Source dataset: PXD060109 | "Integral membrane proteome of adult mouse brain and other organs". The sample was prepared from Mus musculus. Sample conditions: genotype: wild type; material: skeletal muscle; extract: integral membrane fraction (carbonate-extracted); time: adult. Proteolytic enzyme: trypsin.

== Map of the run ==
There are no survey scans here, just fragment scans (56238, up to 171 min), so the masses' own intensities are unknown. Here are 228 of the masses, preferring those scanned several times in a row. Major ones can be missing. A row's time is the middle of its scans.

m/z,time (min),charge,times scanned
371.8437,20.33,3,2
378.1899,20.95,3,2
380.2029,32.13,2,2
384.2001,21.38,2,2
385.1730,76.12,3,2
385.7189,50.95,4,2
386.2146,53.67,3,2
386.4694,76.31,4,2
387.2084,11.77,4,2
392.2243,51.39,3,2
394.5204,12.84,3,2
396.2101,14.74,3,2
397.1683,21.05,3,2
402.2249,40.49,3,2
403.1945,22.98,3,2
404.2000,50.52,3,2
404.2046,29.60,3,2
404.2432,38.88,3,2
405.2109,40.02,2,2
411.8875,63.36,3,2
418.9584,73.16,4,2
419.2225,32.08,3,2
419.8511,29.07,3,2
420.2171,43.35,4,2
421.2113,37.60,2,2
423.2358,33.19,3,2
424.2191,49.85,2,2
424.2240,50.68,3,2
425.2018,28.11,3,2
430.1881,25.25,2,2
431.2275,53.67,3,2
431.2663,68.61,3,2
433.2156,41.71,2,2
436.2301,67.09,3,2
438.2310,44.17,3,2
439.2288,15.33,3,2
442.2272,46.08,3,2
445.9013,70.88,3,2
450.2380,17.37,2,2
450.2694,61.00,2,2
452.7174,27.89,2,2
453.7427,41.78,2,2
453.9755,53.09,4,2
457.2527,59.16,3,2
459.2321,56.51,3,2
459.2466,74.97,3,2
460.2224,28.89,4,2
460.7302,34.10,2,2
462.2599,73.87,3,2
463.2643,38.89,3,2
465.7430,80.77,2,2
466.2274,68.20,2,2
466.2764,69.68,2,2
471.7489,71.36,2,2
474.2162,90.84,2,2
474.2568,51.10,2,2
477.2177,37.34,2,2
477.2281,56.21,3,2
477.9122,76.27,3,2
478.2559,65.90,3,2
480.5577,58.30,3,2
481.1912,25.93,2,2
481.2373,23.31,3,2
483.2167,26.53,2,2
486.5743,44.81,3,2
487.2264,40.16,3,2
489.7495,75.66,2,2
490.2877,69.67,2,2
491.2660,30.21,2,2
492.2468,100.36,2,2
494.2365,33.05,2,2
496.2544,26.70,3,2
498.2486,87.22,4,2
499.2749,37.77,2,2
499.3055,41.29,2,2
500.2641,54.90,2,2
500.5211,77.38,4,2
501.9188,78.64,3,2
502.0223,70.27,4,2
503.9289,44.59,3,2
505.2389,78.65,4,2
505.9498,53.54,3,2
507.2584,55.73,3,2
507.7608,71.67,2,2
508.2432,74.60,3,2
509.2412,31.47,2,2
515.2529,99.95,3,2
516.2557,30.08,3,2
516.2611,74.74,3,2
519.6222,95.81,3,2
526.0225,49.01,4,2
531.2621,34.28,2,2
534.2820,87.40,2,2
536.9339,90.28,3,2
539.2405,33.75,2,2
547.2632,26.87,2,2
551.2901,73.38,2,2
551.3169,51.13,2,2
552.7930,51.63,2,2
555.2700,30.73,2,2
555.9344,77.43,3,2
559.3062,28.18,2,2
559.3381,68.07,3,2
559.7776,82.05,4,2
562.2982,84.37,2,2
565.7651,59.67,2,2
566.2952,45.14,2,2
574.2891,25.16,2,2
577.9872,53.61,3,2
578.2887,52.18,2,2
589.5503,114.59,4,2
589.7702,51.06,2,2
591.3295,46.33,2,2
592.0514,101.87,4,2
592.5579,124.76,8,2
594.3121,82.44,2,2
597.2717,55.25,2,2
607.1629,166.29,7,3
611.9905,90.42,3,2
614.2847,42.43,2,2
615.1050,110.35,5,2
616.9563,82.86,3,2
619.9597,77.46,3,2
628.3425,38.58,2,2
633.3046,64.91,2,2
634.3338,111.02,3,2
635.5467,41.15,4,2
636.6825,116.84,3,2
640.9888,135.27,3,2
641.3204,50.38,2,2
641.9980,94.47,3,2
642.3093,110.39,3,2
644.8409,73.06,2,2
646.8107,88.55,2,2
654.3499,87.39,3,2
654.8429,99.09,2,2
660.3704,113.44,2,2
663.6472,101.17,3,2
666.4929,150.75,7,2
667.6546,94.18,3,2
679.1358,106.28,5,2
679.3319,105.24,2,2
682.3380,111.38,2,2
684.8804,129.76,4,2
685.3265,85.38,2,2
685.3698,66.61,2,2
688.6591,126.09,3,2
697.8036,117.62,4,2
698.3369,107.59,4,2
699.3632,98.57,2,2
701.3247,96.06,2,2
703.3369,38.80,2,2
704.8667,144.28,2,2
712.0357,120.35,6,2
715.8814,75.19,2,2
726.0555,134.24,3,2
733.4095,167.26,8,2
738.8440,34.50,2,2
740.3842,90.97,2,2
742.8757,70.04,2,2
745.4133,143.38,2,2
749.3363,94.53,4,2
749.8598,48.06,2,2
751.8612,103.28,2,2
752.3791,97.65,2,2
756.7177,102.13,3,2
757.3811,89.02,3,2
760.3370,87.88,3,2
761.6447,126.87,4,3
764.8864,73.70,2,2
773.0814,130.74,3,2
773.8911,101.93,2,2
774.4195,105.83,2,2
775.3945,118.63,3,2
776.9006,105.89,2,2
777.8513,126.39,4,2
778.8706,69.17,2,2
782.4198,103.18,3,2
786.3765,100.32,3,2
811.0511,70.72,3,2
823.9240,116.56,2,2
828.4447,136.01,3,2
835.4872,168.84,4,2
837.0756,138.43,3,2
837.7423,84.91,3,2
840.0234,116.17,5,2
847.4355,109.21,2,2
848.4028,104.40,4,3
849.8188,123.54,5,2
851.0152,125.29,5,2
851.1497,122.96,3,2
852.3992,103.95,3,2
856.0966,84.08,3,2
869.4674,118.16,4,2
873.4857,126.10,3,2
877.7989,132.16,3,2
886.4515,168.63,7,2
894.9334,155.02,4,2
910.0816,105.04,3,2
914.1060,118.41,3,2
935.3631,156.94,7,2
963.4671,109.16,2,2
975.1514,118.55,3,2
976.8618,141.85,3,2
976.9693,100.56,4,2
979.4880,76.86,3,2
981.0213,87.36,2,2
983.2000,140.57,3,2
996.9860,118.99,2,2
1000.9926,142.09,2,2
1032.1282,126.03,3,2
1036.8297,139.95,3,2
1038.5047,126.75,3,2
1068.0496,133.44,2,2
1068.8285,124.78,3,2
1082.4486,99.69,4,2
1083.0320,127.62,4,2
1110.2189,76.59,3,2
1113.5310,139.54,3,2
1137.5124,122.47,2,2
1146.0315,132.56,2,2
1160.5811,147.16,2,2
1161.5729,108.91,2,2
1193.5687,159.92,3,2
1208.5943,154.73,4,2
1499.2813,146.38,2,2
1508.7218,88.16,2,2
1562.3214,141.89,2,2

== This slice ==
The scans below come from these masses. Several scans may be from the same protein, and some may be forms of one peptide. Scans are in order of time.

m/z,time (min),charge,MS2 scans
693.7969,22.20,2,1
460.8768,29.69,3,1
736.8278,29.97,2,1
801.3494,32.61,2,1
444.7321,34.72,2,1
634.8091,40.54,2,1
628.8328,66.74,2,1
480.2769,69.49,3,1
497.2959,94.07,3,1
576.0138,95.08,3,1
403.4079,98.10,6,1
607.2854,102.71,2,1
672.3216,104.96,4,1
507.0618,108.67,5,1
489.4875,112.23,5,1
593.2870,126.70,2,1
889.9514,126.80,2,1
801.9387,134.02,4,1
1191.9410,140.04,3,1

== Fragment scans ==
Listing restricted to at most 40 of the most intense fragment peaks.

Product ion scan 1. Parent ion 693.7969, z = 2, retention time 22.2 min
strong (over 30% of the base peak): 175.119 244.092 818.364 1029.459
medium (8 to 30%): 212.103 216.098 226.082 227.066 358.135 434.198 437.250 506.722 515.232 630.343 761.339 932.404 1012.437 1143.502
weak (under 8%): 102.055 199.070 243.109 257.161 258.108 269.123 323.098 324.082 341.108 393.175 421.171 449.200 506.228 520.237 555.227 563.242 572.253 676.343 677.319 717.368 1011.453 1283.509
Annotation: E immonium 102.055, y1 175.119, int. NP 212.103, a2 216.098, b2-H2O 226.082, b2-NH3 227.066, b2 244.092, int. PNG 269.123, b3-NH3 341.108, b3 358.135, y4 434.198, y10-H2O++ 506.228, y10-NH3++ 506.722, y10++ 515.232, y5 563.242, y11++ 572.253, y7 761.339, y8 818.364, y9 932.404, y10-H2O 1011.453, y10-NH3 1012.437, y10 1029.459, y11 1143.502
Proposed peptide: NENPNGPTEGSDR (99%)
Source protein: Lysophosphatidic acid receptor 1 (Lpar1, P61793)

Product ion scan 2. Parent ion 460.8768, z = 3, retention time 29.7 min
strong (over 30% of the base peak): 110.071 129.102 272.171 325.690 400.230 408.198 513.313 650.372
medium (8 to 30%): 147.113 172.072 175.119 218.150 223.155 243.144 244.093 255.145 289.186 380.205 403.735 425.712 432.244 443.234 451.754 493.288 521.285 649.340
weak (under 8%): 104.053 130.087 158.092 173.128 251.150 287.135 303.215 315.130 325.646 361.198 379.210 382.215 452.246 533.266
Annotation: -
Proposed peptide: none found

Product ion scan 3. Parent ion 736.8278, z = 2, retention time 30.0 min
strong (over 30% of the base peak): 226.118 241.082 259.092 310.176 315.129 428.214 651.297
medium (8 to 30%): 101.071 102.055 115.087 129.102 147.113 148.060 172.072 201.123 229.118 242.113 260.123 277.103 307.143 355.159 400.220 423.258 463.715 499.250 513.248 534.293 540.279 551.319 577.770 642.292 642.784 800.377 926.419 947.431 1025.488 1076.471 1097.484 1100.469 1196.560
Annotation: Q immonium 101.071, E immonium 102.055, y1 148.060, b2 172.072, y2-H2O 259.092, y2 277.103, int. QEG 315.129, int. PQE 355.159, int. PQEGK 540.279, y11-H2O++ 642.292, y11-NH3++ 642.784, y11++ 651.297, y8 947.431, y9 1076.471, b10 1097.484, b11 1196.560
Proposed peptide: GNPQEGKQEEVEE (99%)
Source protein: Choline transporter-like protein (Slc44a2, A0A1L1SU40)

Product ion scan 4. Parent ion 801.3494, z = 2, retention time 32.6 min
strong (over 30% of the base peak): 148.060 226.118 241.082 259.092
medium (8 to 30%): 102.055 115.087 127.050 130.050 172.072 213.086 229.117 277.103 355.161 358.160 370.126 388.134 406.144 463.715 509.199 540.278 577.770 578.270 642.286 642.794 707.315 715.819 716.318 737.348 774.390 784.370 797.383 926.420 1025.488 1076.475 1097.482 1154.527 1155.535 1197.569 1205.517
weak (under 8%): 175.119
Relative to scan 3, this peptide measures about 129.04 Da heavier. Shared peaks include scan 3's b2, b10, y1 and y2. Moved by the same mass, divided by the ion's charge: that scan's y8 to 1076.475 (y9 here), y9 to 1205.517 (y10 here), y11++ to 715.819 (y12++ here).
Annotation: E immonium 102.055, y1-H2O 130.050, y1 148.060, b2 172.072, int. PQ 226.118, int. EV 229.117, y2-H2O 259.092, y2 277.103, int. PQE 355.161, int. EEV 358.160, y3-H2O 388.134, y3 406.144, b5-NH3 509.199, int. PQEGK 540.278, y12++ 715.819, y9 1076.475, b10 1097.482, y10 1205.517
Proposed peptide: GNPQEGKQEEVEEE (99%)
Source protein: Choline transporter-like protein (Slc44a2, A0A1L1SU40)

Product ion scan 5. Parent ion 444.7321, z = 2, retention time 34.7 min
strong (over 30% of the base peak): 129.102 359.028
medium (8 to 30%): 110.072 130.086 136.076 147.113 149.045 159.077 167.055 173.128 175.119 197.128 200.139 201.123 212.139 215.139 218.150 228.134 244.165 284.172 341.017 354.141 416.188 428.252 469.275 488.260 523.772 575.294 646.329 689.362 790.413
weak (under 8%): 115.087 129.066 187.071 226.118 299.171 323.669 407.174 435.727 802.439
Annotation: H immonium 110.072, y1-H2O 129.102, y1-NH3 130.086, y1 147.113, a2 215.139, y2 284.172, y6++ 323.669, parent-H2O++ 435.727, y4 488.260, y5 575.294, y6 646.329
Proposed peptide: EIASGFHK (99%)
Source protein: Membrane-bound acylglycerophosphatidylinositol O-acyltransferase MBOAT7 (Mboat7, Q8CHK3)

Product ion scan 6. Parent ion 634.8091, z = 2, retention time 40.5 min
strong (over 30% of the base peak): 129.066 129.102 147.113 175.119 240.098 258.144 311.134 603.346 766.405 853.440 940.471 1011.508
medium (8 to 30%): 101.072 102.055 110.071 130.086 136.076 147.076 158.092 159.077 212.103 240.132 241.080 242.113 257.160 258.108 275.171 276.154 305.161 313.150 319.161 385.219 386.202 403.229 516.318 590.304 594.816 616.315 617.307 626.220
Annotation: Q immonium 101.072, a1 102.055, y1-H2O 129.102, y1-NH3 130.086, Y immonium 136.076, y1 147.113, int. AS 159.077, b2-H2O 240.098, b2-NH3 241.080, y2-H2O 257.160, b2 258.108, y2-NH3 258.144, y2 275.171, b3-H2O 311.134, y3-H2O 385.219, y3-NH3 386.202, y3 403.229, y4 516.318, y5 603.346, y6 766.405, y7 853.440, y8 940.471, y9 1011.508
Proposed peptide: EQASSYSLQQK (99%)
Source protein: Mitochondrial potassium channel (Ccdc51, Q3URS9)

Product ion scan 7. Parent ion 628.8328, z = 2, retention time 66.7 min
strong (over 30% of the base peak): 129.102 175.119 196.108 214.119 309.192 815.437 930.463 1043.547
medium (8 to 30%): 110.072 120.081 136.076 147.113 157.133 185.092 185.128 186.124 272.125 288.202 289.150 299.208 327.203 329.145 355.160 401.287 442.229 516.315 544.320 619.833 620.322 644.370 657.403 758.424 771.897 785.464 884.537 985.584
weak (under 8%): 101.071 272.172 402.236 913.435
Annotation: Q immonium 101.071, y1 175.119, a2 186.124, b2-H2O 196.108, b2 214.119, y2 288.202, a3 299.208, b3-H2O 309.192, b3 327.203, y3 401.287, b4 442.229, y4 516.315, parent-H2O++ 619.833, parent-NH3++ 620.322, y5 644.370, y7 815.437, y8-NH3 913.435, y8 930.463, y9 1043.547
Proposed peptide: (fo)-GKLDGNQDLIR (90%)
Source protein: Isocitrate dehydrogenase [NADP], mitochondrial (Idh2, P54071)

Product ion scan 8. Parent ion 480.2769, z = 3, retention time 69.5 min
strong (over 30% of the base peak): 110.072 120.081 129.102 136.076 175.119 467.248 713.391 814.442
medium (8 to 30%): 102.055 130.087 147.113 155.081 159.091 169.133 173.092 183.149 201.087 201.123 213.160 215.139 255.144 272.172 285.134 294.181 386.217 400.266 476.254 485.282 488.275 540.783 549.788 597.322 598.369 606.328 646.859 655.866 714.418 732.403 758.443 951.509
Annotation: H immonium 110.072, F immonium 120.081, y1 175.119, int. VL 213.160, y2-NH3 255.144, y2 272.172, int. FH 285.134, y3 386.217, y8-H2O++ 467.248, y8++ 476.254, y4 485.282, y9-H2O++ 540.783, y9++ 549.788, y10-H2O++ 597.322, y5 598.369, y10++ 606.328, y11-H2O++ 646.859, y11++ 655.866, y6 713.391, y7 814.442, y8 951.509
Proposed peptide: KVLFHTDLVNPR (99%)
Source protein: Nidogen-2 (Nid2, O88322)

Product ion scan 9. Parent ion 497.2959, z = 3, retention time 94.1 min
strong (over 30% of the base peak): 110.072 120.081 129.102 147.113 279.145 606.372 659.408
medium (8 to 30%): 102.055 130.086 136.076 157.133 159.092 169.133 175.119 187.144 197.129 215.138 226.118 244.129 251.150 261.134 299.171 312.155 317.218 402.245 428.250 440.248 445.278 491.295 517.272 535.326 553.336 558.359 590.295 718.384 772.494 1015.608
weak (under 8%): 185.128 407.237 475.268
Annotation: H immonium 110.072, y1-H2O 129.102, y1-NH3 130.086, y1 147.113, int. PV-CO 169.133, int. LT-CO 187.144, int. PV 197.129, int. LT 215.138, int. DK 244.129, a2 251.150, b2-H2O 261.134, b2 279.145, int. IQG 299.171, int. PVD 312.155, y3 317.218, b7-H2O++ 407.237, y4-NH3 428.250, int. PVDK 440.248, y4 445.278, b4 475.268, parent-H2O+++ 491.295, int. PVDKL 553.336, y5 558.359, b5 590.295, y11++ 606.372, y6 659.408, b6 718.384, y7 772.494, y9 1015.608
Proposed peptide: (fo)-IHPVDKLTIQGLK (85%)
Source protein: Aconitate hydratase, mitochondrial (Aco2, Q99KI0)

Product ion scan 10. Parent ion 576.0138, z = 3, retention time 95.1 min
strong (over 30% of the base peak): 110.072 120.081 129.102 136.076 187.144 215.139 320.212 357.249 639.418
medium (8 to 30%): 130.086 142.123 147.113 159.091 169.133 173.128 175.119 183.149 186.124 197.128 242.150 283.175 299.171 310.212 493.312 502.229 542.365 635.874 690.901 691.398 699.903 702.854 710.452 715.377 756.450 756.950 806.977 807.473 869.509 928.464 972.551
Annotation: F immonium 120.081, y1-H2O 129.102, y1-NH3 130.086, y1 147.113, int. GK 186.124, a2 187.144, b2-H2O 197.128, b2 215.139, int. IQ 242.150, int. PGK 283.175, int. IQG 299.171, b3-H2O 310.212, y6++ 320.212, y3 357.249, int. PGKPL 493.312, y5 542.365, y12++ 635.874, y6 639.418, y13-H2O++ 690.901, y13-NH3++ 691.398, y13++ 699.903, y7 710.452, y14++ 756.450, y14++ 13C 756.950, y15++ 806.977, y15++ 13C 807.473, b8 869.509, y9 972.551
Proposed peptide: LTIQGLKDFAPGKPLK (99%)
Source protein: Aconitate hydratase, mitochondrial (Aco2, Q99KI0)

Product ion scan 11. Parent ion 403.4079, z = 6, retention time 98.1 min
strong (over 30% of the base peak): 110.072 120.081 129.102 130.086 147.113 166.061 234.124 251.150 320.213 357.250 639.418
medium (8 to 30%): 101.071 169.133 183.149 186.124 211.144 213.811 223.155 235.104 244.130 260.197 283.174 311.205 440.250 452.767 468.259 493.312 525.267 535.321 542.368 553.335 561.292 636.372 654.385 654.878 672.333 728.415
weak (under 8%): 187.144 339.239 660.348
Relative to scan 10, this peptide measures about 689.38 Da heavier. Recurring here: scan 10's y1, y3, y5, y6 and y6++.
Annotation: Q immonium 101.071, H immonium 110.072, F immonium 120.081, y1-H2O 129.102, y1-NH3 130.086, y1 147.113, int. PL-CO 183.149, int. GK 186.124, int. PL 211.144, y6+++ 213.811, a2 223.155, int. DK 244.130, b2 251.150, y2 260.197, int. PGK 283.174, y6++ 320.213, y3-H2O 339.239, y3 357.250, int. PVDK 440.250, b8++ 452.767, int. PGKPL 493.312, y5 542.368, int. PVDKL 553.335, y6 639.418, int. PVDKLT 654.385
Proposed peptide: IHPVDKLTIQGLKDFAPGKPLK (90%)
Source protein: Aconitate hydratase, mitochondrial (Aco2, Q99KI0)

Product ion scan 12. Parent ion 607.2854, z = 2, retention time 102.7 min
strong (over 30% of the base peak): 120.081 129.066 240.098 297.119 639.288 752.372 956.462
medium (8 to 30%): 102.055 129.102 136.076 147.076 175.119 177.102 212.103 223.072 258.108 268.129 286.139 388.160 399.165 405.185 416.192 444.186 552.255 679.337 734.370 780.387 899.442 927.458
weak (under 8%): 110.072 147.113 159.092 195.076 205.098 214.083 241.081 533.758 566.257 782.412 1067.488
Annotation: a1 102.055, F immonium 120.081, Y immonium 136.076, W immonium 159.092, y1 175.119, int. GF-CO 177.102, int. GF 205.098, b2-H2O 240.098, b2-NH3 241.081, b2 258.108, b3-H2O 297.119, b4-H2O 444.186, y8-H2O++ 533.758, y4 639.288, y5 752.372, y6 899.442, y7 956.462, y8-NH3 1067.488
Proposed peptide: EQGFLS(fo)YWR (30%)
Source protein: ADP/ATP translocase 4 (Slc25a31, Q3V132), if the peptide is right

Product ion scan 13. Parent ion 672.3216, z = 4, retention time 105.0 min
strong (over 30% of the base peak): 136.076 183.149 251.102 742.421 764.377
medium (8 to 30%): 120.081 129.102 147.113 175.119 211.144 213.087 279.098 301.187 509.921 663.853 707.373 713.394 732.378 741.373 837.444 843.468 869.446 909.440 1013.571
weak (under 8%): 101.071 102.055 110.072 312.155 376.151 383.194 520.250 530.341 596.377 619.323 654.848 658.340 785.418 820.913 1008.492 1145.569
Annotation: -
Proposed peptide: no confident match

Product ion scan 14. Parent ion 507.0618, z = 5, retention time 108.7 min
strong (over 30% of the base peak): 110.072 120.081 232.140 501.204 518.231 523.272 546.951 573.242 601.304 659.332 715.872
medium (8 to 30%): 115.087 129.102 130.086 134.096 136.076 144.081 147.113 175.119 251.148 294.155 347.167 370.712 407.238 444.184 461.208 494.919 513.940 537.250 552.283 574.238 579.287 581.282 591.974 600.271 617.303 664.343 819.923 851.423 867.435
Annotation: H immonium 110.072, F immonium 120.081, a2 129.102, Y immonium 136.076, y1 175.119, y2 232.140, int. HI 251.148, b3 294.155, y3 347.167, b7++ 370.712, b4 407.238, y4-NH3 444.184, y4 461.208, y5-NH3 501.204, y5 518.231, b14+++ 523.272, b15+++ 546.951, b10++ 552.283, y6-NH3 600.271, b16+++ 601.304, y6 617.303, b12++ 659.332, b13++ 715.872, b15++ 819.923
Proposed peptide: VGHIPVHFTDVDLHAYIVGNDGR (99%)
Source protein: Nidogen-2 (Nid2, O88322)

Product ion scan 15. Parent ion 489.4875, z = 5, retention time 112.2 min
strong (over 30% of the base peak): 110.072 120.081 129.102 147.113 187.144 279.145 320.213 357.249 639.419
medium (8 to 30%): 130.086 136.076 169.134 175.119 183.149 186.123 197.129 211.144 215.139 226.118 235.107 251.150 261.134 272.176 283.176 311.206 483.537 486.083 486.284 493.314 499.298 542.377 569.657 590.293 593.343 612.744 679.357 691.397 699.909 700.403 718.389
Annotation: H immonium 110.072, F immonium 120.081, y1-H2O 129.102, y1-NH3 130.086, y1 147.113, int. PV-CO 169.134, int. PL-CO 183.149, int. GK 186.123, int. LT-CO 187.144, int. PV 197.129, int. PL 211.144, int. LT 215.139, int. APG 226.118, a2 251.150, b2-H2O 261.134, b2 279.145, int. PGK 283.176, y6++ 320.213, y3 357.249, parent-NH3^5 486.083, parent-NH3^5 13C 486.284, int. PGKPL 493.314, b5 590.293, y6 639.419, y13-NH3++ 691.397, y13++ 699.909, b6 718.389
Proposed peptide: (fo)-IHPVDKLTIQGLKDFAPGKPLK (40%)
Source protein: Aconitate hydratase, mitochondrial (Aco2, Q99KI0), if the peptide is right

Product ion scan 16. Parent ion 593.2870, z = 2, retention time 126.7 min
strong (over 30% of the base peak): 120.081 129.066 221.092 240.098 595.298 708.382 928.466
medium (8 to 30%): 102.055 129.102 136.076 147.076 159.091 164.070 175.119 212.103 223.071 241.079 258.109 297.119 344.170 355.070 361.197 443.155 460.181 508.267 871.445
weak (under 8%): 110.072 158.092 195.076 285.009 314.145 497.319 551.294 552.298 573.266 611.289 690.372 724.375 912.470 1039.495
Annotation: a1 102.055, F immonium 120.081, Y immonium 136.076, y1-NH3 158.092, W immonium 159.091, y1 175.119, b2-H2O 240.098, b2-NH3 241.079, b2 258.109, b3-H2O 297.119, y2-NH3 344.170, y2 361.197, y4 611.289, y5 724.375, y6 871.445, y7 928.466, y8-NH3 1039.495
Proposed peptide: EQGFLSYWR (99%)
Source protein: ADP/ATP translocase 4 (Slc25a31, Q3V132)

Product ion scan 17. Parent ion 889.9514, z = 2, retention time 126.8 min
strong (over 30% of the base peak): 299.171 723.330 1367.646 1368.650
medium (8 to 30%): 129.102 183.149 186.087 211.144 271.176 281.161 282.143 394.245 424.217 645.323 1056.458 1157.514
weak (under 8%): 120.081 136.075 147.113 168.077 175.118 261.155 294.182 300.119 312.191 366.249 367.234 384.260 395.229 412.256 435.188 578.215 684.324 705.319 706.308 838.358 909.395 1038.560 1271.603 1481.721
Annotation: F immonium 120.081, y1-H2O 129.102, Y immonium 136.075, y1 147.113, b2-H2O 168.077, int. LP-CO 183.149, b2 186.087, int. LP 211.144, y2 261.155, a3 271.176, b3-H2O 281.161, b3-NH3 282.143, int. PLT-H2O 294.182, b3 299.171, int. DPS 300.119, int. PLT 312.191, a4 384.260, b4-H2O 394.245, b4-NH3 395.229, b4 412.256, y3 424.217, int. TFAD 435.188, int. PLTFAD 645.323, y12++ 684.324, y6-H2O 705.319, y6-NH3 706.308, y6 723.330, y7 838.358, y8 909.395, b10-H2O 1038.560, y9 1056.458, y10 1157.514, y12 1367.646, y12 13C 1368.650
Proposed peptide: QGLLPLTFADPSDYNK (99%)
Source protein: Aconitate hydratase, mitochondrial (Aco2, Q99KI0)

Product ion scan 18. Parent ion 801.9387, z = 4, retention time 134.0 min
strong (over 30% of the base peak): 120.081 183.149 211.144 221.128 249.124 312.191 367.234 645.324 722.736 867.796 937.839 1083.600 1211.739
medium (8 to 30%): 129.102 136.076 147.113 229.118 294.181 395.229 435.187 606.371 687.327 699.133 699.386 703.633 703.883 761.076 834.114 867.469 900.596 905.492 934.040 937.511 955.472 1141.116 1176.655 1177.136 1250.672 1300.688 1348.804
Annotation: F immonium 120.081, y1-H2O 129.102, Y immonium 136.076, y1 147.113, int. LP-CO 183.149, int. LP 211.144, int. TF-CO 221.128, int. TF 249.124, int. PLT-H2O 294.181, int. PLT 312.191, a4 367.234, b4 395.229, int. TFAD 435.187, y11++ 606.371, int. PLTFAD 645.324, y19+++ 722.736, y20+++ 761.076, y23+++ 867.469, y23+++ 13C 867.796, y8 900.596, y16++ 934.040, y25+++ 937.511, y25+++ 13C 937.839, y19++ 1083.600, y20++ 1141.116, y11 1211.739, y23++ 1300.688, y12 1348.804
Proposed peptide: (pyro)-QGLLPLTFADPSDYNKIHPVDKLTIQGLK (90%)
Source protein: Aconitate hydratase, mitochondrial (Aco2, Q99KI0)

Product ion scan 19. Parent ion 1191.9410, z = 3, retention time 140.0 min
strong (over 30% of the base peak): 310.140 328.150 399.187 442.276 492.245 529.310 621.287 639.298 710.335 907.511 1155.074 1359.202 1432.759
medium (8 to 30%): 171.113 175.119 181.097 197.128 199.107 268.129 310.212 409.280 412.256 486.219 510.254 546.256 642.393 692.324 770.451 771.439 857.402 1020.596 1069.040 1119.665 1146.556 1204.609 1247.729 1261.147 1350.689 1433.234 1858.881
Annotation: int. GL 171.113, y1 175.119, int. PT-H2O 181.097, a2 197.128, int. PT 199.107, int. PTE-H2O 310.140, int. PVL 310.212, int. PTE 328.150, int. PTEA 399.187, int. PVLV 409.280, int. AQVI 412.256, y4 442.276, b5-H2O 492.245, b5 510.254, y5 529.310, int. PTEAF 546.256, b6-H2O 621.287, b6 639.298, y6 642.393, b7-H2O 692.324, b7 710.335, y7 770.451, b8 857.402, y8 907.511, y9 1020.596, y20++ 1069.040, y10 1119.665, y22-NH3++ 1146.556, y22++ 1155.074, y23++ 1204.609, y11 1247.729, y24++ 1261.147, y26-NH3++ 1350.689, y26++ 1359.202
Proposed peptide: (pyro)-QLSPTEAFPVLVGDMDNSGSLNAQVIHQLSPGLR (99%)
Source protein: Mitochondrial import receptor subunit TOM40 homolog (Tomm40, Q9QYA2)

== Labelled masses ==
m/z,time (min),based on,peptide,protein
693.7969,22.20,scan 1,NENPNGPTEGSDR,Lpar1
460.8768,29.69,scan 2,unassigned,-
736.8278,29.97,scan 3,GNPQEGKQEEVEE,Slc44a2
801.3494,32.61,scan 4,GNPQEGKQEEVEEE,Slc44a2
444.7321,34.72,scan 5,EIASGFHK,Mboat7
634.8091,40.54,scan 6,EQASSYSLQQK,Ccdc51
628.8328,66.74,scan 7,(fo)-GKLDGNQDLIR,Idh2
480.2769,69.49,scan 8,KVLFHTDLVNPR,Nid2
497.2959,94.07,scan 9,(fo)-IHPVDKLTIQGLK,Aco2
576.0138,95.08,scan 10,LTIQGLKDFAPGKPLK,Aco2
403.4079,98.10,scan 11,IHPVDKLTIQGLKDFAPGKPLK,Aco2
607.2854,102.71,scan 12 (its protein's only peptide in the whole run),EQGFLS(fo)YWR (only a guess),"Slc25a31, if the peptide is right (rests on one peptide)"
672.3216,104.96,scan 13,unassigned,-
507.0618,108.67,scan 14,VGHIPVHFTDVDLHAYIVGNDGR,Nid2
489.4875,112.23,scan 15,(fo)-IHPVDKLTIQGLKDFAPGKPLK (only a guess),"Aco2, if the peptide is right"
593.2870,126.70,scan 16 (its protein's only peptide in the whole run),EQGFLSYWR,Slc25a31 (rests on one peptide)
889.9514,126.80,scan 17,QGLLPLTFADPSDYNK,Aco2
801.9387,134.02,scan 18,(pyro)-QGLLPLTFADPSDYNKIHPVDKLTIQGLK,Aco2
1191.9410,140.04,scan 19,(pyro)-QLSPTEAFPVLVGDMDNSGSLNAQVIHQLSPGLR,Tomm40

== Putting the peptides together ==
- Scans 3 and 4: 2 peptides of Choline transporter-like protein (Slc44a2, A0A1L1SU40). These scans cover residues 157-170 of its 170 residues.
- Scans 8 and 14: 2 peptides of Nidogen-2 (Nid2, O88322). These scans cover residues 565-587 and 1249-1260 of its 1403 residues.
- Scans 9, 10, 11, 17 and 18: 5 peptides of Aconitate hydratase, mitochondrial (Aco2, Q99KI0). These scans cover residues 702-739 of its 780 residues. Scan 15 may belong here too.